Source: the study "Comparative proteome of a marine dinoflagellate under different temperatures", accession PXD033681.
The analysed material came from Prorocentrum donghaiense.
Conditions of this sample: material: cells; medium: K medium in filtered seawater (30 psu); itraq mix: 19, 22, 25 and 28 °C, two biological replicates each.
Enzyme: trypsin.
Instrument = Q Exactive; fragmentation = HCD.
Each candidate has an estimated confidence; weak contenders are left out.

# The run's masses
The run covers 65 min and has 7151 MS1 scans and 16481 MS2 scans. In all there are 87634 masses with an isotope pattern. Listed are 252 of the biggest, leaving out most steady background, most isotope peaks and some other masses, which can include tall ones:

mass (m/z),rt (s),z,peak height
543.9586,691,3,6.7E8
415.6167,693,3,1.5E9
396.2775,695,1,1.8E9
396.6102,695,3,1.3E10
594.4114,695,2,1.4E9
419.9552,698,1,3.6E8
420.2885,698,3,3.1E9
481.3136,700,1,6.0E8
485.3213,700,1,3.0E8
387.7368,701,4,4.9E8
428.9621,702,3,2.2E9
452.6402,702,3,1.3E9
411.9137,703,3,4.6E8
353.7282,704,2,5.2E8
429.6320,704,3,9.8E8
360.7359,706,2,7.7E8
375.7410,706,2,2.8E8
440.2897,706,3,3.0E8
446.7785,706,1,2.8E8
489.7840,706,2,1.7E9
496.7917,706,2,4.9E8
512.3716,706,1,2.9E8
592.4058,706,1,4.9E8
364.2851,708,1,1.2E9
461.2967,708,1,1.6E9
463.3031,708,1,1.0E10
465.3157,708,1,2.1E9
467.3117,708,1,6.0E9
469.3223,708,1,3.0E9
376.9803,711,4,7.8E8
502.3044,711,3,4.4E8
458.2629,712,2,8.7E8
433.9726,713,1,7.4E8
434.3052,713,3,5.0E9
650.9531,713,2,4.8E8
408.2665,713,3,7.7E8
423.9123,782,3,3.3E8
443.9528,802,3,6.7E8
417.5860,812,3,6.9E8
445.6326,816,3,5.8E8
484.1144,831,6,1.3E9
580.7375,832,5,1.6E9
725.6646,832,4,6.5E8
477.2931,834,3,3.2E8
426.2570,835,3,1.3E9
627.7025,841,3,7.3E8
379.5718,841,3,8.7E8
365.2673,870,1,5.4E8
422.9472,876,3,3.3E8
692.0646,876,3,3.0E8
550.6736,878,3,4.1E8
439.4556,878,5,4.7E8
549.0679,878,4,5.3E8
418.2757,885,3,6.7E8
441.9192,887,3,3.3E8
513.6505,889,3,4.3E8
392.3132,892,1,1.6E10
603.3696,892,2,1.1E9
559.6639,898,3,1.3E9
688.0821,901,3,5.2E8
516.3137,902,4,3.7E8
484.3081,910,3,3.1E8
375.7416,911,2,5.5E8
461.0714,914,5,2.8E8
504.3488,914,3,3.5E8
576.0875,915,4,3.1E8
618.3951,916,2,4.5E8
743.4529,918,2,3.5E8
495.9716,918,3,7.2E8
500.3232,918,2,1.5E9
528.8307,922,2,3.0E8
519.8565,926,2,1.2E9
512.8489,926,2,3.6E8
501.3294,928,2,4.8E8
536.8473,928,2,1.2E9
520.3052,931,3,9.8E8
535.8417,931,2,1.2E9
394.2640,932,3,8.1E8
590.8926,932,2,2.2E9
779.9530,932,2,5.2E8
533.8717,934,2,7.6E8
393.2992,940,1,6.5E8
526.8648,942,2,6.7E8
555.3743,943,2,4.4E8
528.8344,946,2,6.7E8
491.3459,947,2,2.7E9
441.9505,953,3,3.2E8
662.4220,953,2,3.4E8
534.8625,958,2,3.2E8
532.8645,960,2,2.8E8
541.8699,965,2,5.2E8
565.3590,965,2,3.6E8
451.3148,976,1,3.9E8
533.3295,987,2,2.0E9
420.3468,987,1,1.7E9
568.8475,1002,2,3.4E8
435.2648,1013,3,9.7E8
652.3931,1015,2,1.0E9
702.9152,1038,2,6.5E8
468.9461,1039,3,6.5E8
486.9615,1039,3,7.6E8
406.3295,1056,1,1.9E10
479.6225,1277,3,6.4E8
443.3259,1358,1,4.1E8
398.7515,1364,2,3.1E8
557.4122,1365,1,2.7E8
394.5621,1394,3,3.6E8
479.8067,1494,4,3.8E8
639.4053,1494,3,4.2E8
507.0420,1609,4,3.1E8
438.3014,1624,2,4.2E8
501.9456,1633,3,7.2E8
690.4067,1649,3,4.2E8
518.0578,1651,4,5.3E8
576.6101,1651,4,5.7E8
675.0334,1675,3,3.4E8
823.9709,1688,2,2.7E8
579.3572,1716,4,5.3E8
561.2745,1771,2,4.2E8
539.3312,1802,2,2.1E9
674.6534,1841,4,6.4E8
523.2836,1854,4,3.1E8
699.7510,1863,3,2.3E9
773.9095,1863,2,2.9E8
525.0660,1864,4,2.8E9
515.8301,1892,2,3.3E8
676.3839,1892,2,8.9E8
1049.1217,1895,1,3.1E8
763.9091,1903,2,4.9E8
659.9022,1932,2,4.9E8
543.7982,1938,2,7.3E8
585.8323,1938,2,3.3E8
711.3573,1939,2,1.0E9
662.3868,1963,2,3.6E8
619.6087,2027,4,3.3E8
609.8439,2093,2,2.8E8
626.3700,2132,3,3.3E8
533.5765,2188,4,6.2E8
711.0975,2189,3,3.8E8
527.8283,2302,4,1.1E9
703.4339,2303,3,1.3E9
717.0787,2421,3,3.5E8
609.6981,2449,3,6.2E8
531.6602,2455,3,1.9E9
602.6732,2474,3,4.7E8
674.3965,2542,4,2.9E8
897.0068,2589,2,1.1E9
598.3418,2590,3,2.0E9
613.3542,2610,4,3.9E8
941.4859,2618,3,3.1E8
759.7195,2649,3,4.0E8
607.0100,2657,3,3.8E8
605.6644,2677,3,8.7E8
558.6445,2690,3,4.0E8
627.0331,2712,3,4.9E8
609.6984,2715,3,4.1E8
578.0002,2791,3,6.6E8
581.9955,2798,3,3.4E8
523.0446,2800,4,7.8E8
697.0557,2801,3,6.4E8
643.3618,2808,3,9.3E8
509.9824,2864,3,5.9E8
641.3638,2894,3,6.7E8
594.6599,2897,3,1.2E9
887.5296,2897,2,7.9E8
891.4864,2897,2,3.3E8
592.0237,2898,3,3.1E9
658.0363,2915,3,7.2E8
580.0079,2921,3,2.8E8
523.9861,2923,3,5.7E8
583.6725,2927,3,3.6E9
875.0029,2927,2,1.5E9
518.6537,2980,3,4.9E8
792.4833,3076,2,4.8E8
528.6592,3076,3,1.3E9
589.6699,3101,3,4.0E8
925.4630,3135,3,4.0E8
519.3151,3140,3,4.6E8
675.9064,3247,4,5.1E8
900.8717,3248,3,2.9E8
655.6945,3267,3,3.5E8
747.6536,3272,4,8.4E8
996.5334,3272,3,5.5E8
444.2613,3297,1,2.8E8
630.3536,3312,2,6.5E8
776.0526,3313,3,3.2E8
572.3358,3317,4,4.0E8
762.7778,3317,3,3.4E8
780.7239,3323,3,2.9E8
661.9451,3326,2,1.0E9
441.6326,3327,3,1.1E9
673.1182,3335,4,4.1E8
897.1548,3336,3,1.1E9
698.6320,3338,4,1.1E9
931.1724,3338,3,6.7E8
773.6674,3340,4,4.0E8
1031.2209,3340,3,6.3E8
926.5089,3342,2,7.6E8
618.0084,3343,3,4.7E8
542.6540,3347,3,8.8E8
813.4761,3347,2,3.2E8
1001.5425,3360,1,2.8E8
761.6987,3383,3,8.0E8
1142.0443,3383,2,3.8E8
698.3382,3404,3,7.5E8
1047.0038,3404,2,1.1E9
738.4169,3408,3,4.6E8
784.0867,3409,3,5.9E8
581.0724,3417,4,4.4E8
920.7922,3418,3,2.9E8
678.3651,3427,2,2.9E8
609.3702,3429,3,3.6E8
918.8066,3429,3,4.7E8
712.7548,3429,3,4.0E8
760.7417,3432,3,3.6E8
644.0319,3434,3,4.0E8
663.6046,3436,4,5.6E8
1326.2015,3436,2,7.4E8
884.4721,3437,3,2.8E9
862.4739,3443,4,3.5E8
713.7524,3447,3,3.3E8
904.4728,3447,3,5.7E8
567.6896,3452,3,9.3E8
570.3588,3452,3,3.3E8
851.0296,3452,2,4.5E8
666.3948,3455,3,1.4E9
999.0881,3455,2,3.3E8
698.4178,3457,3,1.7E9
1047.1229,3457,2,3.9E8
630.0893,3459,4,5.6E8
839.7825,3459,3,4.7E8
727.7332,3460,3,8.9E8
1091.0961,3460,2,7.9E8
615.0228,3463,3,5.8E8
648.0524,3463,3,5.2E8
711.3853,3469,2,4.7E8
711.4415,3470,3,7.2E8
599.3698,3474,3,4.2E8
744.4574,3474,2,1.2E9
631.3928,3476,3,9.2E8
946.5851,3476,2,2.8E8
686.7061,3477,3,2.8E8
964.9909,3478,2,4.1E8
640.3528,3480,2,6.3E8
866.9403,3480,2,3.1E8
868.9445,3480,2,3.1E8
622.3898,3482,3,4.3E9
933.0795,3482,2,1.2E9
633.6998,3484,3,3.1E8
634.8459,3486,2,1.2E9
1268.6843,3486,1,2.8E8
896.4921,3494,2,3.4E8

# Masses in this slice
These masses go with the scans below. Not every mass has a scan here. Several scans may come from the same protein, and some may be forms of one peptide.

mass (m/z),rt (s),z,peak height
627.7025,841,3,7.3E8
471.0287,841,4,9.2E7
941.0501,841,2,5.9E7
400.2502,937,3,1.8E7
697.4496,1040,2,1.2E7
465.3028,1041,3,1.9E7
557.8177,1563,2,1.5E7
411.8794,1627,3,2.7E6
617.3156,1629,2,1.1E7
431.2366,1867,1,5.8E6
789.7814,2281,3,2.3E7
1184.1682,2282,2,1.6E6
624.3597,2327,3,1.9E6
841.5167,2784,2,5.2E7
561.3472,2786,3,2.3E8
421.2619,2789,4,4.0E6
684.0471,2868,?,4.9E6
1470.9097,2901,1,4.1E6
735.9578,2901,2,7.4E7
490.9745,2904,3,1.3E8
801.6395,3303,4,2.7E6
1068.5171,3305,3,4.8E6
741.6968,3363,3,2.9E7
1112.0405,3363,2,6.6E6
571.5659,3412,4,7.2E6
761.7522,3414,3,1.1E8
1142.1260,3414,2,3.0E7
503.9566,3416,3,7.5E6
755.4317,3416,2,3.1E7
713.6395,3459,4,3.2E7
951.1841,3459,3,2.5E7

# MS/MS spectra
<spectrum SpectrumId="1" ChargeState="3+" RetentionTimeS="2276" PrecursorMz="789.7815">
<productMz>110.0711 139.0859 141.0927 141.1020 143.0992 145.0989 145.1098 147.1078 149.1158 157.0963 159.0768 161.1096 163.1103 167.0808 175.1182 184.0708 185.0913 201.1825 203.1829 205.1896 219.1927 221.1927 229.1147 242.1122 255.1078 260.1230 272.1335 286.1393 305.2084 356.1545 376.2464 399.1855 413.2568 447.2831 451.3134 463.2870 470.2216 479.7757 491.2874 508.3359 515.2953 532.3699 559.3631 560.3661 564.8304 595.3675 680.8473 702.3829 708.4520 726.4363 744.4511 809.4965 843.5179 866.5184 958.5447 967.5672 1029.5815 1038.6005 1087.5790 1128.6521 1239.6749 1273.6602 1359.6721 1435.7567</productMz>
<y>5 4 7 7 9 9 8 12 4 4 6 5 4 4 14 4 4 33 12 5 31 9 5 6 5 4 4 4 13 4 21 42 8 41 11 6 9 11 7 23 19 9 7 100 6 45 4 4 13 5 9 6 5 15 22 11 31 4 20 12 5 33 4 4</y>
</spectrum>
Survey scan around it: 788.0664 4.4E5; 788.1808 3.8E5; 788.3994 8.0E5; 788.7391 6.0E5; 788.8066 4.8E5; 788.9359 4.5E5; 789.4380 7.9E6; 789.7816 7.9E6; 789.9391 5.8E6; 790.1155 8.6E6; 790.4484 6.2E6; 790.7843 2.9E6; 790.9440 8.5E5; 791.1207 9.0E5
Proposed sequence: [+304.2054]-AALPSVDAVGGSATGTISGK[+304.2054] (confidence 0.99)
Source protein: Uncharacterized protein (PCOR1329_LOCUS85000, A0ABN9YJA4, Prorocentrum cordatum)
Fragment annotation: 560.37 is b(3), 595.37 is y(3), 399.19 is internal PSVD, 447.28 is b(2), 1029.58 is b(8), 508.34 is y(2), 958.54 is b(7), 376.25 is b(1), 866.52 is y(6), 305.21 is cleaved tag, 708.45 is y(4), 1128.65 is b(9), 451.31 is y(1), 967.57 is y(7), 532.37 is a(3), 470.22 is internal PSVDA, 744.45 is b(5), 809.50 is y(5), 242.11 is internal SAT-H2O, 159.08 is internal SA, 843.52 is b(6), 726.44 is b(5)-H2O, 1239.67 is y(11), 157.10 is internal VG, 1038.60 is y(8), 185.09 is internal PS, 286.14 is internal VDA, 260.12 is internal SAT, 167.08 is internal PS-H2O

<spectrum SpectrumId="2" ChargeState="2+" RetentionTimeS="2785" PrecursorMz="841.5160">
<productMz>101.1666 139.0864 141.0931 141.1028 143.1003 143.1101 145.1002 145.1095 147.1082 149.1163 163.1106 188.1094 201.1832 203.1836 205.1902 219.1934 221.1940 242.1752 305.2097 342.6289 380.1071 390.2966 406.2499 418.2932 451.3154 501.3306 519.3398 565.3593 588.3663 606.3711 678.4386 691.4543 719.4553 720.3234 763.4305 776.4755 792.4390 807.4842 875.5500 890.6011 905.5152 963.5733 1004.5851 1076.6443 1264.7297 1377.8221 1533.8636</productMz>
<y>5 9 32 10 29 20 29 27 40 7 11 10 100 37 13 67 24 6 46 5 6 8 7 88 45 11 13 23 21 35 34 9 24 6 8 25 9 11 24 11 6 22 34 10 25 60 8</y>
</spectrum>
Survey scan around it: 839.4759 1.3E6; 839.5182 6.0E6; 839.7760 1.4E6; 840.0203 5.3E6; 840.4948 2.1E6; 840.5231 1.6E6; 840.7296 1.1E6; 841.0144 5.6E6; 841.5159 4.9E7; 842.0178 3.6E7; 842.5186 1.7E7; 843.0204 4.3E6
Proposed sequence: [+304.2054]-LTSIGVELNK[+304.2054] (confidence 0.99)
Source protein: EF-hand domain-containing protein (PCOR1329_LOCUS46359, A0ABN9U967, Prorocentrum cordatum)
Fragment annotation: 418.29 is b(1), 305.21 is cleaved tag, 451.32 is y(1), 606.37 is b(3), 678.44 is y(3), 1004.59 is b(7), 776.48 is b(5), 1264.73 is y(9), 875.55 is b(6), 719.46 is b(4), 565.36 is y(2), 963.57 is y(6), 588.37 is b(3)-H2O, 519.34 is b(2), 807.48 is y(4), 501.33 is b(2)-H2O, 1076.64 is y(7), 390.30 is a(1)

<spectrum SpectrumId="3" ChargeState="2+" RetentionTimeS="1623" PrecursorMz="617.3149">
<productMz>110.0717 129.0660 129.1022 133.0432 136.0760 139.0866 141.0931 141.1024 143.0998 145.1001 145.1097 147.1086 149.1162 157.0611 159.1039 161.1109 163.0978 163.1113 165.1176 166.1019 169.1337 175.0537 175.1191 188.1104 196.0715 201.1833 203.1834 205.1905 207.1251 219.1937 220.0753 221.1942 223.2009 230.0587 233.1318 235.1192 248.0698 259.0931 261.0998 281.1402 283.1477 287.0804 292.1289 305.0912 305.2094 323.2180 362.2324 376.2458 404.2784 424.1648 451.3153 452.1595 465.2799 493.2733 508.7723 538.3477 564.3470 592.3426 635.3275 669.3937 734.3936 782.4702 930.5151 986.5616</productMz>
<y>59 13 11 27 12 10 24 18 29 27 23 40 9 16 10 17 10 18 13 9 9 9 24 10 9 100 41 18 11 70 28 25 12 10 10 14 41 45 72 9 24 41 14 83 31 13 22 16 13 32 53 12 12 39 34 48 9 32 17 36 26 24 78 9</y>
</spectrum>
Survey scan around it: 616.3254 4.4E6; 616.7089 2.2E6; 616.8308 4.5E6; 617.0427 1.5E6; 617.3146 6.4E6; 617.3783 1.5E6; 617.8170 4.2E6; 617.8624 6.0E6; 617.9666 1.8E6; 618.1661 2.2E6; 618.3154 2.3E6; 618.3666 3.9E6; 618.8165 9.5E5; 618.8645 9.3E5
Proposed sequence: C[+57.0215]SGFLMSK[+304.2054] (confidence 0.99)
Source protein: Phosphoglycerate kinase (PCOR1329_LOCUS60961, A0ABN9VWM9, Prorocentrum cordatum)
Fragment annotation: 305.09 is b(3), 451.32 is y(1), 538.35 is y(2), 287.08 is b(3)-H2O, 248.07 is b(2), 669.39 is y(3), 424.16 is a(4), 220.08 is a(2), 133.04 is a(1), 782.47 is y(4), 292.13 is internal SGF, 452.16 is b(4), 465.28 is y(5)²⁺, 230.06 is b(2)-H2O, 986.56 is y(6)

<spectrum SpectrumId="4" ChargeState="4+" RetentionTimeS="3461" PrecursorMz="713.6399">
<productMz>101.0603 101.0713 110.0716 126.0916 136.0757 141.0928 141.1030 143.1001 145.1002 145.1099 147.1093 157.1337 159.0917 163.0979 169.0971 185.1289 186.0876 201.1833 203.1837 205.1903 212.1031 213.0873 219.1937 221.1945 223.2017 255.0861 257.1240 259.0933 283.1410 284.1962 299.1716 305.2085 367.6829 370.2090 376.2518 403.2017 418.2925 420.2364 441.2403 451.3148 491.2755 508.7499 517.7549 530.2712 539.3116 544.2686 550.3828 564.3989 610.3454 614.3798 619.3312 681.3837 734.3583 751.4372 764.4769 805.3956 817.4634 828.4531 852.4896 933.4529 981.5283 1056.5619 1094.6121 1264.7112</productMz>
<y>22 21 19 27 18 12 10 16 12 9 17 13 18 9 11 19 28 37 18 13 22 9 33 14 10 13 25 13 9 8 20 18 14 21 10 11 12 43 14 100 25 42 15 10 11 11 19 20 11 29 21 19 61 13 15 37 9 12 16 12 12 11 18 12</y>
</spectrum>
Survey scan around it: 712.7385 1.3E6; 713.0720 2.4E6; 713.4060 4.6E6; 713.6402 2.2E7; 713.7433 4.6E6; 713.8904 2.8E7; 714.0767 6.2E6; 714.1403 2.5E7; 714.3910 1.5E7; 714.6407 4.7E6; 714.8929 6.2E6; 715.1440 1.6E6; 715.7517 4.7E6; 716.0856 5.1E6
Proposed sequence: [+304.2054]-DAQDAQTAIANAIAVLETHYK[+304.2054] (confidence 0.99)
Source protein: Uncharacterized protein (PCOR1329_LOCUS15023, A0ABN9QXG9, Prorocentrum cordatum)
Fragment annotation: 451.31 is y(1), 734.36 is b(4), 420.24 is b(1), 805.40 is b(5), 614.38 is y(2), 491.28 is b(2), 257.12 is internal ANA, 619.33 is b(3), 370.21 is internal AIAN, 101.07 is immonium Q, 299.17 is internal IAN, 110.07 is immonium H, 136.08 is immonium Y, 305.21 is cleaved tag, 1094.61 is y(6), 852.49 is y(4), 751.44 is y(3), 981.53 is y(5), 933.45 is b(6), 1264.71 is y(8), 817.46 is y(12)²⁺, 284.20 is internal IAV

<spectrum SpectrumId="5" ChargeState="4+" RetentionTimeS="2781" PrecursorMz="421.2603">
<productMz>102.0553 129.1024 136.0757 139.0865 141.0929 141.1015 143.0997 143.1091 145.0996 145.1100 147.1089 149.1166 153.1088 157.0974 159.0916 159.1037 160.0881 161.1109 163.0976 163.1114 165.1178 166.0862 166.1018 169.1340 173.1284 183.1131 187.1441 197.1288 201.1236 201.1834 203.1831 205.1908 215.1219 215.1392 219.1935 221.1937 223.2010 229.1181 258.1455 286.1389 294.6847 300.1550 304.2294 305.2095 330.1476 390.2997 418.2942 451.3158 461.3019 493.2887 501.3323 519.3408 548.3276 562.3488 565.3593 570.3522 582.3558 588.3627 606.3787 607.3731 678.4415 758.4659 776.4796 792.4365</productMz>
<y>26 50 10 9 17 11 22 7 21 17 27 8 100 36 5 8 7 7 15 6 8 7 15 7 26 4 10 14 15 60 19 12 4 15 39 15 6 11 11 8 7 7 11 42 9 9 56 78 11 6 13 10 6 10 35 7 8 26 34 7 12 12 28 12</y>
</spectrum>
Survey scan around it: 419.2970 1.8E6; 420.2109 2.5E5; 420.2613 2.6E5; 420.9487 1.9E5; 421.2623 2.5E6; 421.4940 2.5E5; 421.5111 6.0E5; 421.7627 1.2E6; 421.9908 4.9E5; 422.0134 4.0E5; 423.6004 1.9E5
Same neutral mass as scan 2, in a different charge state and at about the same time. Recurring here: that scan's b(1), b(2), b(3), b(5), y(1), y(2) and y(3).
Proposed sequence: [+304.2054]-LTSIGVELNK[+304.2054] (confidence 0.99)
Source protein: EF-hand domain-containing protein (PCOR1329_LOCUS46359, A0ABN9U967, Prorocentrum cordatum)
Fragment annotation: 451.32 is y(1), 418.29 is b(1), 305.21 is cleaved tag, 565.36 is y(2), 606.38 is b(3), 776.48 is b(5), 588.36 is b(3)-H2O, 102.06 is immonium E, 501.33 is b(2)-H2O, 678.44 is y(3), 758.47 is b(5)-H2O, 258.15 is internal SIG, 519.34 is b(2), 390.30 is a(1), 286.14 is internal GVE, 548.33 is y(2)-NH3

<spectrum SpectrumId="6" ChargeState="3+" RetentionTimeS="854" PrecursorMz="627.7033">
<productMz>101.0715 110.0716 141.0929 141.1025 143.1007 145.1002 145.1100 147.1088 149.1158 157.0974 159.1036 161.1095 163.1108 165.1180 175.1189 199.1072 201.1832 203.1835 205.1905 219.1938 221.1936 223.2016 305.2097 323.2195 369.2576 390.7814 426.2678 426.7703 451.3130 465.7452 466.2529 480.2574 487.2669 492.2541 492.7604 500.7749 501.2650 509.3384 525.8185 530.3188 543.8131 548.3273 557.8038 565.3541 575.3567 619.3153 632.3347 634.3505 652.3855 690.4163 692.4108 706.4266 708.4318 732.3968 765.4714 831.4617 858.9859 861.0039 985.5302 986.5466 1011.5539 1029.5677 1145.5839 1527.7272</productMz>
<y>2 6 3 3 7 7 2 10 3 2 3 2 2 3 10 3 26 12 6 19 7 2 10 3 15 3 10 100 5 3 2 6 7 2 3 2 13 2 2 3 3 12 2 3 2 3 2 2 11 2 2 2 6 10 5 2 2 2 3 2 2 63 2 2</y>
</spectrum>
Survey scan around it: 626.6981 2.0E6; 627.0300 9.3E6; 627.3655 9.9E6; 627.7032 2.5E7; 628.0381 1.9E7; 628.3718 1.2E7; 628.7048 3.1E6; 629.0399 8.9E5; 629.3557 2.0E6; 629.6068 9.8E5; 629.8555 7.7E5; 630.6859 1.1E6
Proposed sequence: [+304.2054]-K[+304.2054]DPTVITNTQR (confidence 0.98)
Source protein: Phosphoglycerate kinase (PCOR1329_LOCUS60961, A0ABN9VWM9, Prorocentrum cordatum)
Fragment annotation: 426.77 is b(2)²⁺, 1029.57 is y(9), 369.26 is b(1)²⁺, 305.21 is cleaved tag, 732.40 is y(6), 175.12 is y(1), 199.11 is internal PT, 619.32 is y(5), 831.46 is y(7), 1011.55 is y(9)-H2O, 525.82 is b(4)²⁺, 575.36 is b(5)²⁺, 101.07 is immonium Q

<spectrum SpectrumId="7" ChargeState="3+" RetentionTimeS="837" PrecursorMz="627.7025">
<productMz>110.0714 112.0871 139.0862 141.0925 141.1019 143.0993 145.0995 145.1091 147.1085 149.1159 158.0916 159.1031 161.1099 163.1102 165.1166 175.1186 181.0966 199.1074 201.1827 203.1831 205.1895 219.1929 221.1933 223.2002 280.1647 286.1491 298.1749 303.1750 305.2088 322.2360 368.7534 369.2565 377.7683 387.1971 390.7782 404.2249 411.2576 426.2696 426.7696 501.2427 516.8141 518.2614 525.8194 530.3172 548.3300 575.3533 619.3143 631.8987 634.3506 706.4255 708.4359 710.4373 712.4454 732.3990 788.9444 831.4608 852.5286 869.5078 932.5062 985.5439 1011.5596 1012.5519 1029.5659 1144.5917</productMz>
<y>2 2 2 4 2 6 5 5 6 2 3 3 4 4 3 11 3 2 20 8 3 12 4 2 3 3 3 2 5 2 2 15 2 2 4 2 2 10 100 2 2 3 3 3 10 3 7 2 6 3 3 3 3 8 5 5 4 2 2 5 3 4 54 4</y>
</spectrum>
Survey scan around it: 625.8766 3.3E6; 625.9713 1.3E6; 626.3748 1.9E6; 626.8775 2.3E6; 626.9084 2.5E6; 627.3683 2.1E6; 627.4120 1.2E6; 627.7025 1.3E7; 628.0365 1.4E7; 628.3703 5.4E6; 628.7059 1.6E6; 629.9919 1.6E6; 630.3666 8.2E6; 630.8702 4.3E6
The same precursor as scan 6 and at about the same time. Shared peaks include that scan's b(2)²⁺, b(4)²⁺, b(5)²⁺, y(1), y(5), y(6), y(7) and y(9).
Proposed sequence: [+304.2054]-K[+304.2054]DPTVITNTQR (confidence 0.99)
Source protein: Phosphoglycerate kinase (PCOR1329_LOCUS60961, A0ABN9VWM9, Prorocentrum cordatum)
Fragment annotation: 426.77 is b(2)²⁺, 1029.57 is y(9), 369.26 is b(1)²⁺, 175.12 is y(1), 732.40 is y(6), 619.31 is y(5), 831.46 is y(7), 305.21 is cleaved tag, 852.53 is b(2), 1144.59 is y(10), 1012.55 is y(9)-NH3, 1011.56 is y(9)-H2O, 298.17 is internal PTV, 181.10 is internal PT-H2O, 280.16 is internal PTV-H2O, 525.82 is b(4)²⁺, 158.09 is y(1)-NH3, 575.35 is b(5)²⁺, 518.26 is y(4), 286.15 is y(2)-NH3, 932.51 is y(8), 516.81 is b(4)-H2O²⁺, 199.11 is internal PT, 303.18 is y(2), 501.24 is y(4)-NH3, 631.90 is b(6)²⁺, 112.09 is immonium R-NH3, 404.22 is y(3), 411.26 is internal PTVI, 387.20 is y(3)-NH3

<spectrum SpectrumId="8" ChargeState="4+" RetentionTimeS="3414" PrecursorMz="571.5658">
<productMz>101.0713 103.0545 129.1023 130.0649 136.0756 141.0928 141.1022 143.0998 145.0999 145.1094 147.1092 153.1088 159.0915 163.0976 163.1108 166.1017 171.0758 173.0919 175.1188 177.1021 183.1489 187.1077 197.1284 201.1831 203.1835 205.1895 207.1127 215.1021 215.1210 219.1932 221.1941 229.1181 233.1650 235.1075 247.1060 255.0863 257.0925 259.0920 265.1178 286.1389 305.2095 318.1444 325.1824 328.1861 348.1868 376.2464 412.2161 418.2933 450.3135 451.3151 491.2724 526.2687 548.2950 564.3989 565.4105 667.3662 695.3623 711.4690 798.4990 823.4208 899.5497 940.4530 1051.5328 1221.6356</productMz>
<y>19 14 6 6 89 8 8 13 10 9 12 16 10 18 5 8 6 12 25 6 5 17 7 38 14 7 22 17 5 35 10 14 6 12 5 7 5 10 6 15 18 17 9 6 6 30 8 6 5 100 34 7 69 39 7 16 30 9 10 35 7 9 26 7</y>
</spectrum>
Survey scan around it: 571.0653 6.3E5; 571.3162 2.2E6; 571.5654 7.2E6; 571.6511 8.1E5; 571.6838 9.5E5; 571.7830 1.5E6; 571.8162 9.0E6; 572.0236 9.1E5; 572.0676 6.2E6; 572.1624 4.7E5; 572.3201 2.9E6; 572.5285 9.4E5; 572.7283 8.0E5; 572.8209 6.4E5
Proposed sequence: [+304.2054]-ADGFQIDVAYTSFLK[+304.2054] (confidence 0.99)
Source protein: phosphoglycerate mutase (2,3-diphosphoglycerate-dependent) (PCOR1329_LOCUS19983, A0ABN9REB1, Prorocentrum cordatum)
Fragment annotation: 451.32 is y(1), 136.08 is immonium Y, 548.30 is b(3), 564.40 is y(2), 823.42 is b(5), 491.27 is b(2), 376.25 is b(1), 695.36 is b(4), 1051.53 is b(7), 207.11 is internal AY-CO, 101.07 is immonium Q, 305.21 is cleaved tag, 215.10 is internal DV, 187.11 is internal DV-CO, 667.37 is a(4), 286.14 is internal DVA, 229.12 is internal ID, 235.11 is internal AY, 798.50 is y(4), 711.47 is y(3), 899.55 is y(5), 1221.64 is b(9), 348.19 is internal SFL, 265.12 is internal YT, 328.19 is internal IDV, 247.11 is internal YT-H2O

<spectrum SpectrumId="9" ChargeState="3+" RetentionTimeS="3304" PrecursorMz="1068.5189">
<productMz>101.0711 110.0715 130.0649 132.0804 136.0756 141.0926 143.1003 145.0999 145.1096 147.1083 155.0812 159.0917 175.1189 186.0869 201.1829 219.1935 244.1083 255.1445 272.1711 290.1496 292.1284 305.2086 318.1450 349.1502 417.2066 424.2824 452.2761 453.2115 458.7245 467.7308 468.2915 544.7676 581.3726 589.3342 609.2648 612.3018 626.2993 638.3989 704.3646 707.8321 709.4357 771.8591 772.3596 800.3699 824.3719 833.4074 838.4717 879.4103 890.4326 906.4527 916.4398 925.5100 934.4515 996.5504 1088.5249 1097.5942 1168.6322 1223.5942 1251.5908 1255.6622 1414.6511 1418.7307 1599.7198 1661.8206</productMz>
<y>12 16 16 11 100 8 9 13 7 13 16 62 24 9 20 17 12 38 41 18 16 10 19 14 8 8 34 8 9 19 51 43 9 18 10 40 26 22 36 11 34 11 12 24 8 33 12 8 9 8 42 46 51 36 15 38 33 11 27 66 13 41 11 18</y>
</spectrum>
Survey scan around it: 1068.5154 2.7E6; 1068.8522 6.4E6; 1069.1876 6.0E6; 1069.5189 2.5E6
Proposed sequence: [+304.2054]-FHDETPGYYQGWYSATASAT[+27.9949]GLPVPR (confidence 0.85)
Source protein: Beta-glucosidase (PCOR1329_LOCUS77163, A0ABN9XIX2, Prorocentrum cordatum)
Fragment annotation: 136.08 is immonium Y, 1255.66 is y(13), 159.09 is immonium W, 468.29 is y(4), 934.45 is b(5), 925.51 is y(9), 544.77 is b(7)²⁺, 916.44 is b(5)-H2O, 272.17 is y(2), 1418.73 is y(14), 1097.59 is y(11), 255.14 is y(2)-NH3, 996.55 is y(10), 704.36 is b(3), 452.28 is b(1), 833.41 is b(4), 1168.63 is y(12), 1251.59 is b(8), 626.30 is b(8)²⁺, 175.12 is y(1), 800.37 is b(11)²⁺, 638.40 is y(6), 318.15 is internal PGY, 467.73 is b(5)²⁺, 1661.82 is y(16), 589.33 is b(2), 292.13 is internal YQ, 110.07 is immonium H, 155.08 is internal PG, 1088.52 is b(7), 349.15 is internal YQG, 1414.65 is b(9), 101.07 is immonium Q, 772.36 is b(10)²⁺ 13C, 838.47 is y(8), 244.11 is internal GW, 771.86 is b(10)²⁺, 1223.59 is a(8), 1599.72 is b(11), 707.83 is b(9)²⁺, 609.26 is internal PGYYQ, 186.09 is internal QG, 458.72 is b(5)-H2O²⁺, 581.37 is y(5), 424.28 is a(1), 417.21 is b(4)²⁺

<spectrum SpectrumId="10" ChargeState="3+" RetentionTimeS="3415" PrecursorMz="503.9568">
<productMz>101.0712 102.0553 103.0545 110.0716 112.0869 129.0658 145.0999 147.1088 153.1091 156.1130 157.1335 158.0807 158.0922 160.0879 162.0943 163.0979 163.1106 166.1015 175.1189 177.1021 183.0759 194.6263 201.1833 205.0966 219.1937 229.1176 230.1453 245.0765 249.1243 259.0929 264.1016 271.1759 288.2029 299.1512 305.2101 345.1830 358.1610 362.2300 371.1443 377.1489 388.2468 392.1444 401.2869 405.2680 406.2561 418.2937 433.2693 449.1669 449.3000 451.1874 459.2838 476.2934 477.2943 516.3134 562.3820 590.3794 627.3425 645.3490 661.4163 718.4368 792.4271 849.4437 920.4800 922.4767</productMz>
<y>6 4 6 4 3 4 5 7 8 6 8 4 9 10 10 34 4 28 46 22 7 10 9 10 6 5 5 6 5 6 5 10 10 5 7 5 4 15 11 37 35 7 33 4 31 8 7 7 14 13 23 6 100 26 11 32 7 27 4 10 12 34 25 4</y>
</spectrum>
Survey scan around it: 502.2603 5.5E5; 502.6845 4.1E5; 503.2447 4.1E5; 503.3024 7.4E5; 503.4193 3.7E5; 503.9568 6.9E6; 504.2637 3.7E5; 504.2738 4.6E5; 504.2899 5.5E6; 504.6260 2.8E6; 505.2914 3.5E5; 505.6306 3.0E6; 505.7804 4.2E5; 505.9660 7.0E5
Proposed sequence: [+304.2054]-TAIAGFEDLLR (confidence 0.99)
Source protein: Vacuolar protein sorting-associated protein 52 homolog (PCOR1329_LOCUS3680, A0ABN9PK06, Prorocentrum cordatum)
Fragment annotation: 477.29 is b(2), 175.12 is y(1), 849.44 is y(7), 401.29 is y(3), 590.38 is b(3), 406.26 is b(1), 645.35 is y(5), 516.31 is y(4), 920.48 is y(8), 459.28 is b(2)-H2O, 177.10 is internal GF-CO, 449.30 is a(2), 792.43 is y(6), 562.38 is a(3), 718.44 is b(5), 205.10 is internal GF, 288.20 is y(2), 271.18 is y(2)-NH3, 158.09 is y(1)-NH3, 392.14 is internal FED, 449.17 is internal GFED, 305.21 is cleaved tag, 627.34 is y(5)-H2O, 101.07 is internal AG-CO, 245.08 is internal ED, 229.12 is internal DL, 129.07 is internal AG, 102.06 is immonium E, 358.16 is internal EDL, 661.42 is b(4), 112.09 is immonium R-NH3

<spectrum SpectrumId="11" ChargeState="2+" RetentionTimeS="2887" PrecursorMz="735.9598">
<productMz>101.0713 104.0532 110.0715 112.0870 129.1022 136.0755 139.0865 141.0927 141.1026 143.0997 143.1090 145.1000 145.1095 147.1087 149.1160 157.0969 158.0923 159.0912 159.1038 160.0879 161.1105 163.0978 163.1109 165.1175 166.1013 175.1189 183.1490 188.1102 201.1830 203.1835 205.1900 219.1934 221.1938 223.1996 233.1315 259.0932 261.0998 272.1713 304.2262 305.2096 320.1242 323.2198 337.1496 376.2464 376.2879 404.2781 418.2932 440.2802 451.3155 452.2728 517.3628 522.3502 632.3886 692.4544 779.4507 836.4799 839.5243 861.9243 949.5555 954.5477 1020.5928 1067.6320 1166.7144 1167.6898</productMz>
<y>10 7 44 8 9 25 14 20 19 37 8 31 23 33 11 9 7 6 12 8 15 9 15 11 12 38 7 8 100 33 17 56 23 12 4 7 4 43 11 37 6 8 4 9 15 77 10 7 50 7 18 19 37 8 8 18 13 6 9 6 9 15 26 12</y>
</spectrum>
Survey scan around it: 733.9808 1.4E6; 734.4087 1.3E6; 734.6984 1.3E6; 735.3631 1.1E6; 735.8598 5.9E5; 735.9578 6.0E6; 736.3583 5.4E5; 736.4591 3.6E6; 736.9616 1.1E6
Proposed sequence: [+304.2054]-VIDFGIAK[+304.2054] (confidence 0.99)
Source protein: Protein kinase domain-containing protein (PCOR1329_LOCUS27255, A0ABN9S7G6, Prorocentrum cordatum)
Fragment annotation: 404.28 is b(1), 451.32 is y(1), 305.21 is cleaved tag, 632.39 is b(3), 522.35 is y(2), 517.36 is b(2), 836.48 is b(5), 376.29 is a(1), 1067.63 is y(7), 839.52 is y(5), 949.56 is b(6), 1020.59 is b(7), 692.45 is y(4), 779.45 is b(4), 954.55 is y(6), 320.12 is internal DFG

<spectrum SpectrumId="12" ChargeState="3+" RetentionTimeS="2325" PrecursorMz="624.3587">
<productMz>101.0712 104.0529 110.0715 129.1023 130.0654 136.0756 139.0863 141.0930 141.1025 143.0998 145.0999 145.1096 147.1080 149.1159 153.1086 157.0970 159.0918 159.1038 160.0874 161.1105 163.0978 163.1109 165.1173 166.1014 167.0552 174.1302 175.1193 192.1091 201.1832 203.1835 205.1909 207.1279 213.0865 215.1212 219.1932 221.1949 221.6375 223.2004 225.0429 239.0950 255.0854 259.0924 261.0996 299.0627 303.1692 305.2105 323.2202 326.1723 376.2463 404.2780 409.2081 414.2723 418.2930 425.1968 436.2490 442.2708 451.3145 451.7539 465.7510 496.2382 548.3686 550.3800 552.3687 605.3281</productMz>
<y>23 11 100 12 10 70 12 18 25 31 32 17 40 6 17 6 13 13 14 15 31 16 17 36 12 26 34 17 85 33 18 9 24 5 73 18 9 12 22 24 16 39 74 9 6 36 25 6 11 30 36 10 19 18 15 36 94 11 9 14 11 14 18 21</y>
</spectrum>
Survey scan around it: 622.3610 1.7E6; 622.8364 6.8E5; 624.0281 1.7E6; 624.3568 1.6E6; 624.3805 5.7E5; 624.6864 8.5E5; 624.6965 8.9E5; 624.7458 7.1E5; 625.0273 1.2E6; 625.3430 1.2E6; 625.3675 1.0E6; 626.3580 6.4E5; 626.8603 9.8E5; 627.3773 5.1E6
Proposed sequence: [+304.2054]-HYPDLVQYVK[+304.2054] with an M+1 precursor (confidence 0.90)
Source protein: Vacuolar protein sorting-associated protein 52 homolog (PCOR1329_LOCUS3680, A0ABN9PK06, Prorocentrum cordatum)
Fragment annotation: 110.07 is immonium H, 451.31 is y(1), 136.08 is immonium Y, 409.21 is b(4)²⁺, 305.21 is cleaved tag, 442.27 is b(1), 101.07 is immonium Q, 605.33 is b(2), 550.38 is y(2), 414.27 is a(1), 221.64 is b(1)²⁺, 465.75 is b(5)²⁺, 303.17 is b(2)²⁺

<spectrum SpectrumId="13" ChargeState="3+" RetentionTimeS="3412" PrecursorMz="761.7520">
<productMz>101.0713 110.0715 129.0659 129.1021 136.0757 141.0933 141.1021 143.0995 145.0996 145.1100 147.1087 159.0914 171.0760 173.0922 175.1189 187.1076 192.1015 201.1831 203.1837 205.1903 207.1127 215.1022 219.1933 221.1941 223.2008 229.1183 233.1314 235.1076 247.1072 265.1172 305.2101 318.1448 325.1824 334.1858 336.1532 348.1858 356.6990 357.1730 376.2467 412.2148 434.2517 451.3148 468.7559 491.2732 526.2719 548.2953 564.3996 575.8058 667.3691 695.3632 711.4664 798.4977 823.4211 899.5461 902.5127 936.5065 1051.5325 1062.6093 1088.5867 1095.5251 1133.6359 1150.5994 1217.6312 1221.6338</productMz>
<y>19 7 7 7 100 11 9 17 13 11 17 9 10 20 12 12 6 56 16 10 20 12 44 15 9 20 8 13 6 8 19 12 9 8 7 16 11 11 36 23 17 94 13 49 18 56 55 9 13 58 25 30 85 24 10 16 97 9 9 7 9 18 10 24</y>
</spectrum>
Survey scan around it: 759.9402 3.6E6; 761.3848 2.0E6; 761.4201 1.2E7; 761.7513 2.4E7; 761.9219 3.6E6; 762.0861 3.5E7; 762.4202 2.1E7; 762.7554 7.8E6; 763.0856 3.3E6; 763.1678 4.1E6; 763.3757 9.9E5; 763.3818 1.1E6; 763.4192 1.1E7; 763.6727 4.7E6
The same neutral mass as scan 8, at another charge and at about the same time. Shared peaks include scan 8's b(5), b(7), b(9), y(1), y(2), y(3), y(4) and y(5).
Proposed sequence: [+304.2054]-ADGFQIDVAYTSFLK[+304.2054] (confidence 0.99)
Source protein: phosphoglycerate mutase (2,3-diphosphoglycerate-dependent) (PCOR1329_LOCUS19983, A0ABN9REB1, Prorocentrum cordatum)
Fragment annotation: 136.08 is immonium Y, 1051.53 is b(7), 451.31 is y(1), 823.42 is b(5), 695.36 is b(4), 548.30 is b(3), 564.40 is y(2), 491.27 is b(2), 376.25 is b(1), 798.50 is y(4), 711.47 is y(3), 1221.63 is b(9), 899.55 is y(5), 229.12 is internal ID, 207.11 is internal AY-CO, 101.07 is immonium Q, 305.21 is cleaved tag, 1150.60 is b(8), 936.51 is b(6), 667.37 is a(4), 235.11 is internal AY, 318.14 is internal AYT-H2O, 215.10 is internal DV, 187.11 is internal DV-CO, 357.17 is internal QID, 1133.64 is y(7), 1062.61 is y(6), 265.12 is internal YT, 336.15 is internal AYT, 247.11 is internal YT-H2O

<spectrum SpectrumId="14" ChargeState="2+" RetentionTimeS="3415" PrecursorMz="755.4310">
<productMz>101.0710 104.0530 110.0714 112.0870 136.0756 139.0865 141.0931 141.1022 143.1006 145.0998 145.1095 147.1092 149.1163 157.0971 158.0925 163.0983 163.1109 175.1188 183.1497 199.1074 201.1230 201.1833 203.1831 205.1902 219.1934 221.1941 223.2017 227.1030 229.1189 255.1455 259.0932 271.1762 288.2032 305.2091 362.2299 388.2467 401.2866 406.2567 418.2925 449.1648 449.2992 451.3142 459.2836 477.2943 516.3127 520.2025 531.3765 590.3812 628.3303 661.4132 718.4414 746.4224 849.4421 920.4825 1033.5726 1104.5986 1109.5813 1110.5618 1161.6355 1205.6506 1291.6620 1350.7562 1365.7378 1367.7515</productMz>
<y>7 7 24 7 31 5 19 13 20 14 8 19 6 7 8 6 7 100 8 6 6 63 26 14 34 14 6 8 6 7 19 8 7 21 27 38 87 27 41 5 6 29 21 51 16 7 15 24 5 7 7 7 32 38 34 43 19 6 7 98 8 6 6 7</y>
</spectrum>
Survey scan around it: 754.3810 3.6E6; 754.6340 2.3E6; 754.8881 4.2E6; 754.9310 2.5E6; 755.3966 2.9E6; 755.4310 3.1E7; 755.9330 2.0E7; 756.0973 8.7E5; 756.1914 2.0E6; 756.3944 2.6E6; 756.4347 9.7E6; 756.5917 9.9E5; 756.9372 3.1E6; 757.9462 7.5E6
Same neutral mass as scan 10, in a different charge state and at about the same time. Shared peaks include scan 10's b(4), b(5), y(1), y(2), y(3), y(4), y(7) and y(8).
Proposed sequence: [+304.2054]-TAIAGFEDLLR (confidence 0.99)
Source protein: Vacuolar protein sorting-associated protein 52 homolog (PCOR1329_LOCUS3680, A0ABN9PK06, Prorocentrum cordatum)
Fragment annotation: 175.12 is y(1), 401.29 is y(3), 477.29 is b(2), 1104.60 is y(10), 920.48 is y(8), 1033.57 is y(9), 849.44 is y(7), 406.26 is b(1), 590.38 is b(3), 459.28 is b(2)-H2O, 1109.58 is b(8), 516.31 is y(4), 271.18 is y(2)-NH3, 158.09 is y(1)-NH3, 718.44 is b(5), 112.09 is immonium R-NH3, 746.42 is precursor-H2O²⁺, 288.20 is y(2), 661.41 is b(4), 229.12 is internal DL, 449.30 is a(2), 201.12 is internal DL-CO, 449.16 is internal GFED, 628.33 is y(5)-NH3

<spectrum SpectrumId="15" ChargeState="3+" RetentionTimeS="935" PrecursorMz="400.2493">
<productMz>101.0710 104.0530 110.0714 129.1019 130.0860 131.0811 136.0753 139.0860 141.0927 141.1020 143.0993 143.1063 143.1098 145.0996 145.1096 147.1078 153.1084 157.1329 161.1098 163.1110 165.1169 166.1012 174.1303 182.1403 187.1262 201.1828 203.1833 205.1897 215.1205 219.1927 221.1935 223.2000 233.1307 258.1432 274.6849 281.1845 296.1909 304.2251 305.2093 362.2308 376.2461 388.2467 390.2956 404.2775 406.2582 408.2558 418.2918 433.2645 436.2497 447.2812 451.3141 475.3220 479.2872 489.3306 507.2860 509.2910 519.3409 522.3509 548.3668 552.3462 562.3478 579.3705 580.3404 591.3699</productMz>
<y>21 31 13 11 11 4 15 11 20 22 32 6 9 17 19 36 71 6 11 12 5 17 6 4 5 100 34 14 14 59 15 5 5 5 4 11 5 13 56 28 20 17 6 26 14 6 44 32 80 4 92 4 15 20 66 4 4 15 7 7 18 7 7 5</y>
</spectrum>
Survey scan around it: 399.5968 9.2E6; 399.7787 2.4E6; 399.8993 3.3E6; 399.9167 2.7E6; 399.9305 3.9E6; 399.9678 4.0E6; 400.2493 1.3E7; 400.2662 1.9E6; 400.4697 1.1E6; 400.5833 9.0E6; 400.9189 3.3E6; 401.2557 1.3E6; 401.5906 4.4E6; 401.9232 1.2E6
Proposed sequence: unidentified

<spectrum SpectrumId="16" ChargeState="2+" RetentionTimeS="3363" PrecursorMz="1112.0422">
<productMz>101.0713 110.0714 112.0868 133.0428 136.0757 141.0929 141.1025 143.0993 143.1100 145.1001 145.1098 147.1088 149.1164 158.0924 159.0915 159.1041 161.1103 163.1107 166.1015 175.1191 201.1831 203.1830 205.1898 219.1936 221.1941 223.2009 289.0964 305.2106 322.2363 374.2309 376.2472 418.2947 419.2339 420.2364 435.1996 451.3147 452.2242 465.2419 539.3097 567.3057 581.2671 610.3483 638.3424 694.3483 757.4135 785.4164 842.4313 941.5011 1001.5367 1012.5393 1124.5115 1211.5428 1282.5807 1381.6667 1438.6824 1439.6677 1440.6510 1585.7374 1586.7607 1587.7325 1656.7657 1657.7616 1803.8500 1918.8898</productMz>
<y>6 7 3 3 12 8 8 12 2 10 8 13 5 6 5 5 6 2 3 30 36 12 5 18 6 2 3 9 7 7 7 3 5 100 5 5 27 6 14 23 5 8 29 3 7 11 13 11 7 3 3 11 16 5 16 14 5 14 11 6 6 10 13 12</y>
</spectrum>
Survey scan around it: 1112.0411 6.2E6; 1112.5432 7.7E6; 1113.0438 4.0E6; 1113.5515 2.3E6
Proposed sequence: [+304.2054]-DFAFGVASAAC[+57.0215]QIEGGYR (confidence 0.99)
Source protein: Beta-glucosidase (PCOR1329_LOCUS77163, A0ABN9XIX2, Prorocentrum cordatum)
Fragment annotation: 420.24 is b(1), 175.12 is y(1), 638.34 is b(3), 452.22 is y(4), 567.31 is b(2), 1282.58 is y(12), 1438.68 is y(14), 539.31 is a(2), 1585.74 is y(15), 1803.85 is y(17), 842.43 is b(5), 136.08 is immonium Y, 941.50 is b(6), 785.42 is b(4), 1211.54 is y(11), 1657.76 is y(16) 13C, 305.21 is cleaved tag, 610.35 is a(3), 757.41 is a(4), 1656.77 is y(16), 158.09 is y(1)-NH3, 101.07 is immonium Q, 435.20 is y(4)-NH3, 581.27 is y(5), 112.09 is immonium R-NH3, 289.10 is internal C[+57.0215]Q, 694.35 is y(6), 1012.54 is b(7), 1124.51 is y(10), 133.04 is immonium C(cam)

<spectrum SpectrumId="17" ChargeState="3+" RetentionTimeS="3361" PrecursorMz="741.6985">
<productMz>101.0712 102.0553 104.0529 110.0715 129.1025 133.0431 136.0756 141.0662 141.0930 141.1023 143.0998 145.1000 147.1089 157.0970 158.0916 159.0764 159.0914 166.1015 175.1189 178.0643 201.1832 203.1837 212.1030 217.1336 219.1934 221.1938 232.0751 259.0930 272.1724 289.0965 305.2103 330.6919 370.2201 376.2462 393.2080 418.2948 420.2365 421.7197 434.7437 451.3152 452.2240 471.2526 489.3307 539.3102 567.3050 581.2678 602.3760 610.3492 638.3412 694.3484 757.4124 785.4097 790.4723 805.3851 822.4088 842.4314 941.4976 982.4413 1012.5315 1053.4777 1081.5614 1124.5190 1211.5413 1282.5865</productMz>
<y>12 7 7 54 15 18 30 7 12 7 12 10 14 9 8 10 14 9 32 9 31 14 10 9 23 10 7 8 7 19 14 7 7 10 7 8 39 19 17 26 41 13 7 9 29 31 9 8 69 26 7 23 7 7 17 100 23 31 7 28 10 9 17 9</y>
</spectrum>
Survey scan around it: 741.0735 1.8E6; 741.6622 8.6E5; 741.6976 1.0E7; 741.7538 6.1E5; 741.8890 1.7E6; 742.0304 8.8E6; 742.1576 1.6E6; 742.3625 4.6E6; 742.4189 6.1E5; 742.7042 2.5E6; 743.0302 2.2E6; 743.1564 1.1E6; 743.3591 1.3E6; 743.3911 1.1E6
Same neutral mass as scan 16, in a different charge state and at about the same time. The peaks in common include scan 16's b(7), y(1), y(4), y(5), y(6), y(10), y(11) and y(12).
Proposed sequence: [+304.2054]-DFAFGVASAAC[+57.0215]QIEGGYR (confidence 0.99)
Source protein: Beta-glucosidase (PCOR1329_LOCUS77163, A0ABN9XIX2, Prorocentrum cordatum)
Fragment annotation: 842.43 is b(5), 638.34 is b(3), 452.22 is y(4), 420.24 is b(1), 175.12 is y(1), 581.27 is y(5), 982.44 is y(8), 136.08 is immonium Y, 567.31 is b(2), 1053.48 is y(9), 694.35 is y(6), 785.41 is b(4), 941.50 is b(6), 289.10 is internal C[+57.0215]Q, 133.04 is immonium C(cam), 822.41 is y(7), 1211.54 is y(11), 129.10 is internal GV-CO, 305.21 is cleaved tag, 101.07 is immonium Q, 159.08 is internal AS, 1081.56 is b(8)-H2O, 1282.59 is y(12), 1124.52 is y(10), 157.10 is internal GV, 539.31 is a(2), 610.35 is a(3), 158.09 is y(1)-NH3, 1012.53 is b(7), 757.41 is a(4), 232.08 is internal AC[+57.0215], 805.39 is y(7)-NH3, 102.06 is immonium E, 141.07 is internal AS-H2O

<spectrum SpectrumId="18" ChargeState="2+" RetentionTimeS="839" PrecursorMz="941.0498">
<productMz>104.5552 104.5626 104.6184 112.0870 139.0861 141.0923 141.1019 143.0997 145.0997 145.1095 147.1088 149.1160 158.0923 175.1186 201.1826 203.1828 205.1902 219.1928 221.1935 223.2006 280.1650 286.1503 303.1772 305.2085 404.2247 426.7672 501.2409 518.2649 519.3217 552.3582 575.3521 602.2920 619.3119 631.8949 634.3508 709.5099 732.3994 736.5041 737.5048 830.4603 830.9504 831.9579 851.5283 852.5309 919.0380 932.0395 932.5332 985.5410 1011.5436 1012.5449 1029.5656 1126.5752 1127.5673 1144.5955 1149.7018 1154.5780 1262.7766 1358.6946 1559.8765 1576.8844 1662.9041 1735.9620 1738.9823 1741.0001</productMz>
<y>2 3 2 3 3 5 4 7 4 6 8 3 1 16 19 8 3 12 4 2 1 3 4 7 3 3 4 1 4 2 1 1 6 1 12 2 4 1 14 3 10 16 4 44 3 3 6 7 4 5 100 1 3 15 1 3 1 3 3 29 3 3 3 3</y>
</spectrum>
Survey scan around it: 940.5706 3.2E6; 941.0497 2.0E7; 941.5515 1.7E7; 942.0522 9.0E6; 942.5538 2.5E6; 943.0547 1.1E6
Same neutral mass as scan 7, in a different charge state and at about the same time. Shared peaks include that scan's y(1), y(2), y(3), y(4), y(5), y(6), y(9) and y(10).
Proposed sequence: [+304.2054]-K[+304.2054]DPTVITNTQR (confidence 0.99)
Source protein: Phosphoglycerate kinase (PCOR1329_LOCUS60961, A0ABN9VWM9, Prorocentrum cordatum)
Fragment annotation: 1029.57 is y(9), 852.53 is b(2), 175.12 is y(1), 1144.60 is y(10), 737.50 is b(1), 305.21 is cleaved tag, 619.31 is y(5), 932.53 is y(8), 1012.54 is y(9)-NH3, 1011.54 is y(9)-H2O, 732.40 is y(6), 303.18 is y(2), 501.24 is y(4)-NH3, 286.15 is y(2)-NH3, 932.04 is precursor-H2O²⁺, 404.22 is y(3), 112.09 is immonium R-NH3, 1127.57 is y(10)-NH3, 709.51 is a(1), 1262.78 is b(6), 1126.58 is y(10)-H2O, 1149.70 is b(5), 631.89 is b(6)²⁺, 158.09 is y(1)-NH3, 518.26 is y(4), 575.35 is b(5)²⁺, 602.29 is y(5)-NH3

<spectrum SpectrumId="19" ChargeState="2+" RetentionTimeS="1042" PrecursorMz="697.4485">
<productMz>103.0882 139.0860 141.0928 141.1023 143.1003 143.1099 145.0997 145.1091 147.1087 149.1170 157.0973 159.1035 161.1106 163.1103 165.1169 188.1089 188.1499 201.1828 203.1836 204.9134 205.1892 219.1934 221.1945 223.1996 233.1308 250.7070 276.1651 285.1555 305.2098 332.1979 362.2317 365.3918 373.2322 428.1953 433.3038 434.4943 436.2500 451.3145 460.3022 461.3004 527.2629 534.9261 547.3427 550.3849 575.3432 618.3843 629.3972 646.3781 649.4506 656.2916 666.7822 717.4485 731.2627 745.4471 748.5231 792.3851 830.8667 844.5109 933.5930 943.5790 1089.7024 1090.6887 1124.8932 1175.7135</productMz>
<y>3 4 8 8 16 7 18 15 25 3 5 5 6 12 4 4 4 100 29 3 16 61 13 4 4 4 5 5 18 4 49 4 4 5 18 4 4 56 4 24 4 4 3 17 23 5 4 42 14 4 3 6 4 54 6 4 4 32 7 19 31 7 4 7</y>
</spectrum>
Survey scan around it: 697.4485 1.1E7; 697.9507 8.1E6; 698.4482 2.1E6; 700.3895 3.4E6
Proposed sequence: [+304.2054]-GVNAVVVK[+304.2054] (confidence 0.99)
Source protein: Beta-glucosidase (PCOR1329_LOCUS77163, A0ABN9XIX2, Prorocentrum cordatum)
Fragment annotation: 451.31 is y(1), 745.45 is b(5), 362.23 is b(1), 646.38 is b(4), 844.51 is b(6), 461.30 is b(2), 575.34 is b(3), 943.58 is b(7), 305.21 is cleaved tag, 433.30 is a(2), 550.38 is y(2), 649.45 is y(3), 933.59 is y(6), 748.52 is y(4), 717.45 is a(5), 618.38 is a(4), 285.16 is internal VNA, 547.34 is a(3)

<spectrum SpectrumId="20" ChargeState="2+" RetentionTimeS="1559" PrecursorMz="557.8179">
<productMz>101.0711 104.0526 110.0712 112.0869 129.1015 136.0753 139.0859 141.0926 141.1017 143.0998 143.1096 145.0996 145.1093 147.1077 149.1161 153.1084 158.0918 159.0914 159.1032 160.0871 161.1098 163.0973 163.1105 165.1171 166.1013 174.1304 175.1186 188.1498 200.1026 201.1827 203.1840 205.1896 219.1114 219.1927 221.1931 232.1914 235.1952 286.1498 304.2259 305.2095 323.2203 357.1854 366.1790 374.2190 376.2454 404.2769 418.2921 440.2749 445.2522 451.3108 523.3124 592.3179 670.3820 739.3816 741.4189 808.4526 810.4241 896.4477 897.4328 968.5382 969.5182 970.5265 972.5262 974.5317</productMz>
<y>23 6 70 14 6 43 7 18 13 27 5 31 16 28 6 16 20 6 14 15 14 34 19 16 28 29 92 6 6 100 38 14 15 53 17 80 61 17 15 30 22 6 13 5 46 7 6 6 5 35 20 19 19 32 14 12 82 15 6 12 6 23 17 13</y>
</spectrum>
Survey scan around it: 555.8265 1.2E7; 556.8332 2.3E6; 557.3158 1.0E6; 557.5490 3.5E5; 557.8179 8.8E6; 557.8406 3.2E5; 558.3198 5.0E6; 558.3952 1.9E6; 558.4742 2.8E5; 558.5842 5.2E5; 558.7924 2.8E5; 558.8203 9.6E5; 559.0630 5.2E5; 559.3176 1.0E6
Proposed sequence: [+304.2054]-AFFAAQR (confidence 0.98)
Source protein: Uncharacterized protein (PCOR1329_LOCUS22560, A0ABN9RVS8, Prorocentrum cordatum)
Fragment annotation: 175.12 is y(1), 376.25 is b(1), 739.38 is y(6), 305.21 is cleaved tag, 101.07 is immonium Q, 523.31 is b(2), 158.09 is y(1)-NH3, 592.32 is y(5), 670.38 is b(3), 286.15 is y(2)-NH3, 112.09 is immonium R-NH3, 741.42 is b(4), 357.19 is y(3)-NH3, 374.22 is y(3), 445.25 is y(4)

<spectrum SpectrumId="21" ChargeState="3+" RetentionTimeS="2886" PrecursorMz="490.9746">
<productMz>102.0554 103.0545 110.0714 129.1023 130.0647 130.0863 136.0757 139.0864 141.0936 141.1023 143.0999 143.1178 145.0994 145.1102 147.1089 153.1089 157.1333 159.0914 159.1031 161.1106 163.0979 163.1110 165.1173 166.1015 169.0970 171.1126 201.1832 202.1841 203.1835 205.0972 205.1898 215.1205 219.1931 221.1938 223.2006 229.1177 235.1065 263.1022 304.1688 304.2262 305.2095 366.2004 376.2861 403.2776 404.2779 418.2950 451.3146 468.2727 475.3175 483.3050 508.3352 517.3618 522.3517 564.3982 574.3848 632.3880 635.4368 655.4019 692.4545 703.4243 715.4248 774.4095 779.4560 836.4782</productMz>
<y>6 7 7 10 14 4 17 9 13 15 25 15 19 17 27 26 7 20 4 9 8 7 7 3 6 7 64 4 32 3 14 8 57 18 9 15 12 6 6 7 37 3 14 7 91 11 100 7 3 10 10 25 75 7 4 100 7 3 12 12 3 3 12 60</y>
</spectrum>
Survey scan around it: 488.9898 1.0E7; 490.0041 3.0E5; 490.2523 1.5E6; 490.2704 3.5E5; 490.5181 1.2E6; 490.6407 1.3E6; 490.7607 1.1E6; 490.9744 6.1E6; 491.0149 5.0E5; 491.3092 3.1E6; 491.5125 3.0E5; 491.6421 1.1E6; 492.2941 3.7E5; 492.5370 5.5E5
The same neutral mass as scan 11, at another charge and at about the same time. Shared peaks include that scan's b(1), b(2), b(3), b(4), b(5), y(1), y(2) and y(4).
Proposed sequence: [+304.2054]-VIDFGIAK[+304.2054] (confidence 0.90); else [+304.2054]-LVDFGLAK[+304.2054] (confidence 0.10)
Source protein: Protein kinase domain-containing protein (PCOR1329_LOCUS27255, A0ABN9S7G6, Prorocentrum cordatum)
Fragment annotation (first sequence): 632.39 is b(3), 451.31 is y(1), 404.28 is b(1), 522.35 is y(2), 836.48 is b(5), 305.21 is cleaved tag, 517.36 is b(2), 229.12 is internal ID, 143.12 is internal GI-CO, 376.29 is a(1), 779.46 is b(4), 692.45 is y(4), 235.11 is internal DF-CO, 635.44 is y(3), 171.11 is internal GI, 263.10 is internal DF, 205.10 is internal FG

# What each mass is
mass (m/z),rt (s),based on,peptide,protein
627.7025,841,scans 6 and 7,[+304.2054]-K[+304.2054]DPTVITNTQR,Phosphoglycerate kinase (A0ABN9VWM9)
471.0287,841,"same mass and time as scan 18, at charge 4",[+304.2054]-K[+304.2054]DPTVITNTQR,Phosphoglycerate kinase (A0ABN9VWM9)
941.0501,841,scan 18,[+304.2054]-K[+304.2054]DPTVITNTQR,Phosphoglycerate kinase (A0ABN9VWM9)
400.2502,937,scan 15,no label,-
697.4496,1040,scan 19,[+304.2054]-GVNAVVVK[+304.2054],Beta-glucosidase (A0ABN9XIX2)
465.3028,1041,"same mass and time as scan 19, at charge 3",[+304.2054]-GVNAVVVK[+304.2054],Beta-glucosidase (A0ABN9XIX2)
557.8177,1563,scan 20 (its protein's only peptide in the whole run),[+304.2054]-AFFAAQR,Uncharacterized protein (A0ABN9RVS8) (rests on one peptide)
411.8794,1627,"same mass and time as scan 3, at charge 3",C[+57.0215]SGFLMSK[+304.2054],Phosphoglycerate kinase (A0ABN9VWM9)
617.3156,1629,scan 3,C[+57.0215]SGFLMSK[+304.2054],Phosphoglycerate kinase (A0ABN9VWM9)
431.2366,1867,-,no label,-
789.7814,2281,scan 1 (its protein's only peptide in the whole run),[+304.2054]-AALPSVDAVGGSATGTISGK[+304.2054],Uncharacterized protein (A0ABN9YJA4) (rests on one peptide)
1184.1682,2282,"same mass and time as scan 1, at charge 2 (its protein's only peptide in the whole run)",[+304.2054]-AALPSVDAVGGSATGTISGK[+304.2054],Uncharacterized protein (A0ABN9YJA4) (rests on one peptide)
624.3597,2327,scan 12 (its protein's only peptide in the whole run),[+304.2054]-HYPDLVQYVK[+304.2054] with an M+1 precursor,Vacuolar protein sorting-associated protein 52 homolog (A0ABN9PK06) (rests on one peptide)
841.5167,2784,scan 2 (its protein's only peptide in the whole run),[+304.2054]-LTSIGVELNK[+304.2054],EF-hand domain-containing protein (A0ABN9U967) (rests on one peptide)
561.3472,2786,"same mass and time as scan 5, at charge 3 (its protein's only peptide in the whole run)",[+304.2054]-LTSIGVELNK[+304.2054],EF-hand domain-containing protein (A0ABN9U967) (rests on one peptide)
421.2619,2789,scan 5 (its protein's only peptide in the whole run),[+304.2054]-LTSIGVELNK[+304.2054],EF-hand domain-containing protein (A0ABN9U967) (rests on one peptide)
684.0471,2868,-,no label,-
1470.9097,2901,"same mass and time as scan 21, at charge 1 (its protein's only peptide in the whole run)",[+304.2054]-VIDFGIAK[+304.2054],Protein kinase domain-containing protein (A0ABN9S7G6) (rests on one peptide)
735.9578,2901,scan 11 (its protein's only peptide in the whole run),[+304.2054]-VIDFGIAK[+304.2054],Protein kinase domain-containing protein (A0ABN9S7G6) (rests on one peptide)
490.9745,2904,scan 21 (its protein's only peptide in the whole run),[+304.2054]-VIDFGIAK[+304.2054],Protein kinase domain-containing protein (A0ABN9S7G6) (rests on one peptide)
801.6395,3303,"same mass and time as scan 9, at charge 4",[+304.2054]-FHDETPGYYQGWYSATASAT[+27.9949]GLPVPR,Beta-glucosidase (A0ABN9XIX2)
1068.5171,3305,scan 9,[+304.2054]-FHDETPGYYQGWYSATASAT[+27.9949]GLPVPR,Beta-glucosidase (A0ABN9XIX2)
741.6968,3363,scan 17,[+304.2054]-DFAFGVASAAC[+57.0215]QIEGGYR,Beta-glucosidase (A0ABN9XIX2)
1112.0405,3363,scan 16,[+304.2054]-DFAFGVASAAC[+57.0215]QIEGGYR,Beta-glucosidase (A0ABN9XIX2)
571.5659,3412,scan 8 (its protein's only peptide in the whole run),[+304.2054]-ADGFQIDVAYTSFLK[+304.2054],"phosphoglycerate mutase (2,3-diphosphoglycerate-dependent) (A0ABN9REB1) (rests on one peptide)"
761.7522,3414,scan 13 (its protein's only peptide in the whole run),[+304.2054]-ADGFQIDVAYTSFLK[+304.2054],"phosphoglycerate mutase (2,3-diphosphoglycerate-dependent) (A0ABN9REB1) (rests on one peptide)"
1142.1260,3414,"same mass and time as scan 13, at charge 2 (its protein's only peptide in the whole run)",[+304.2054]-ADGFQIDVAYTSFLK[+304.2054],"phosphoglycerate mutase (2,3-diphosphoglycerate-dependent) (A0ABN9REB1) (rests on one peptide)"
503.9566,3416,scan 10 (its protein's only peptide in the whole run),[+304.2054]-TAIAGFEDLLR,Vacuolar protein sorting-associated protein 52 homolog (A0ABN9PK06) (rests on one peptide)
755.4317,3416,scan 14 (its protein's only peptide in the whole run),[+304.2054]-TAIAGFEDLLR,Vacuolar protein sorting-associated protein 52 homolog (A0ABN9PK06) (rests on one peptide)
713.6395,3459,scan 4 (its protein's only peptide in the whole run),[+304.2054]-DAQDAQTAIANAIAVLETHYK[+304.2054],Uncharacterized protein (A0ABN9QXG9) (rests on one peptide)
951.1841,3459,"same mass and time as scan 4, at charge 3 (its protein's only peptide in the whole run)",[+304.2054]-DAQDAQTAIANAIAVLETHYK[+304.2054],Uncharacterized protein (A0ABN9QXG9) (rests on one peptide)

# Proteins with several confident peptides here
- Scans 3, 6, 7 and 18: 2 peptides of Phosphoglycerate kinase (PCOR1329_LOCUS60961, A0ABN9VWM9, Prorocentrum cordatum). These scans cover residues 58-68 and 213-220 of its 458 residues.
- Scans 9, 16, 17 and 19: 3 peptides of Beta-glucosidase (PCOR1329_LOCUS77163, A0ABN9XIX2, Prorocentrum cordatum). These scans cover residues 18-35 and 186-219 of its 306 residues.
- Scans 10, 12 and 14: 2 peptides of Vacuolar protein sorting-associated protein 52 homolog (PCOR1329_LOCUS3680, A0ABN9PK06, Prorocentrum cordatum). These scans cover residues 46-56 and 70-79 of its 196 residues.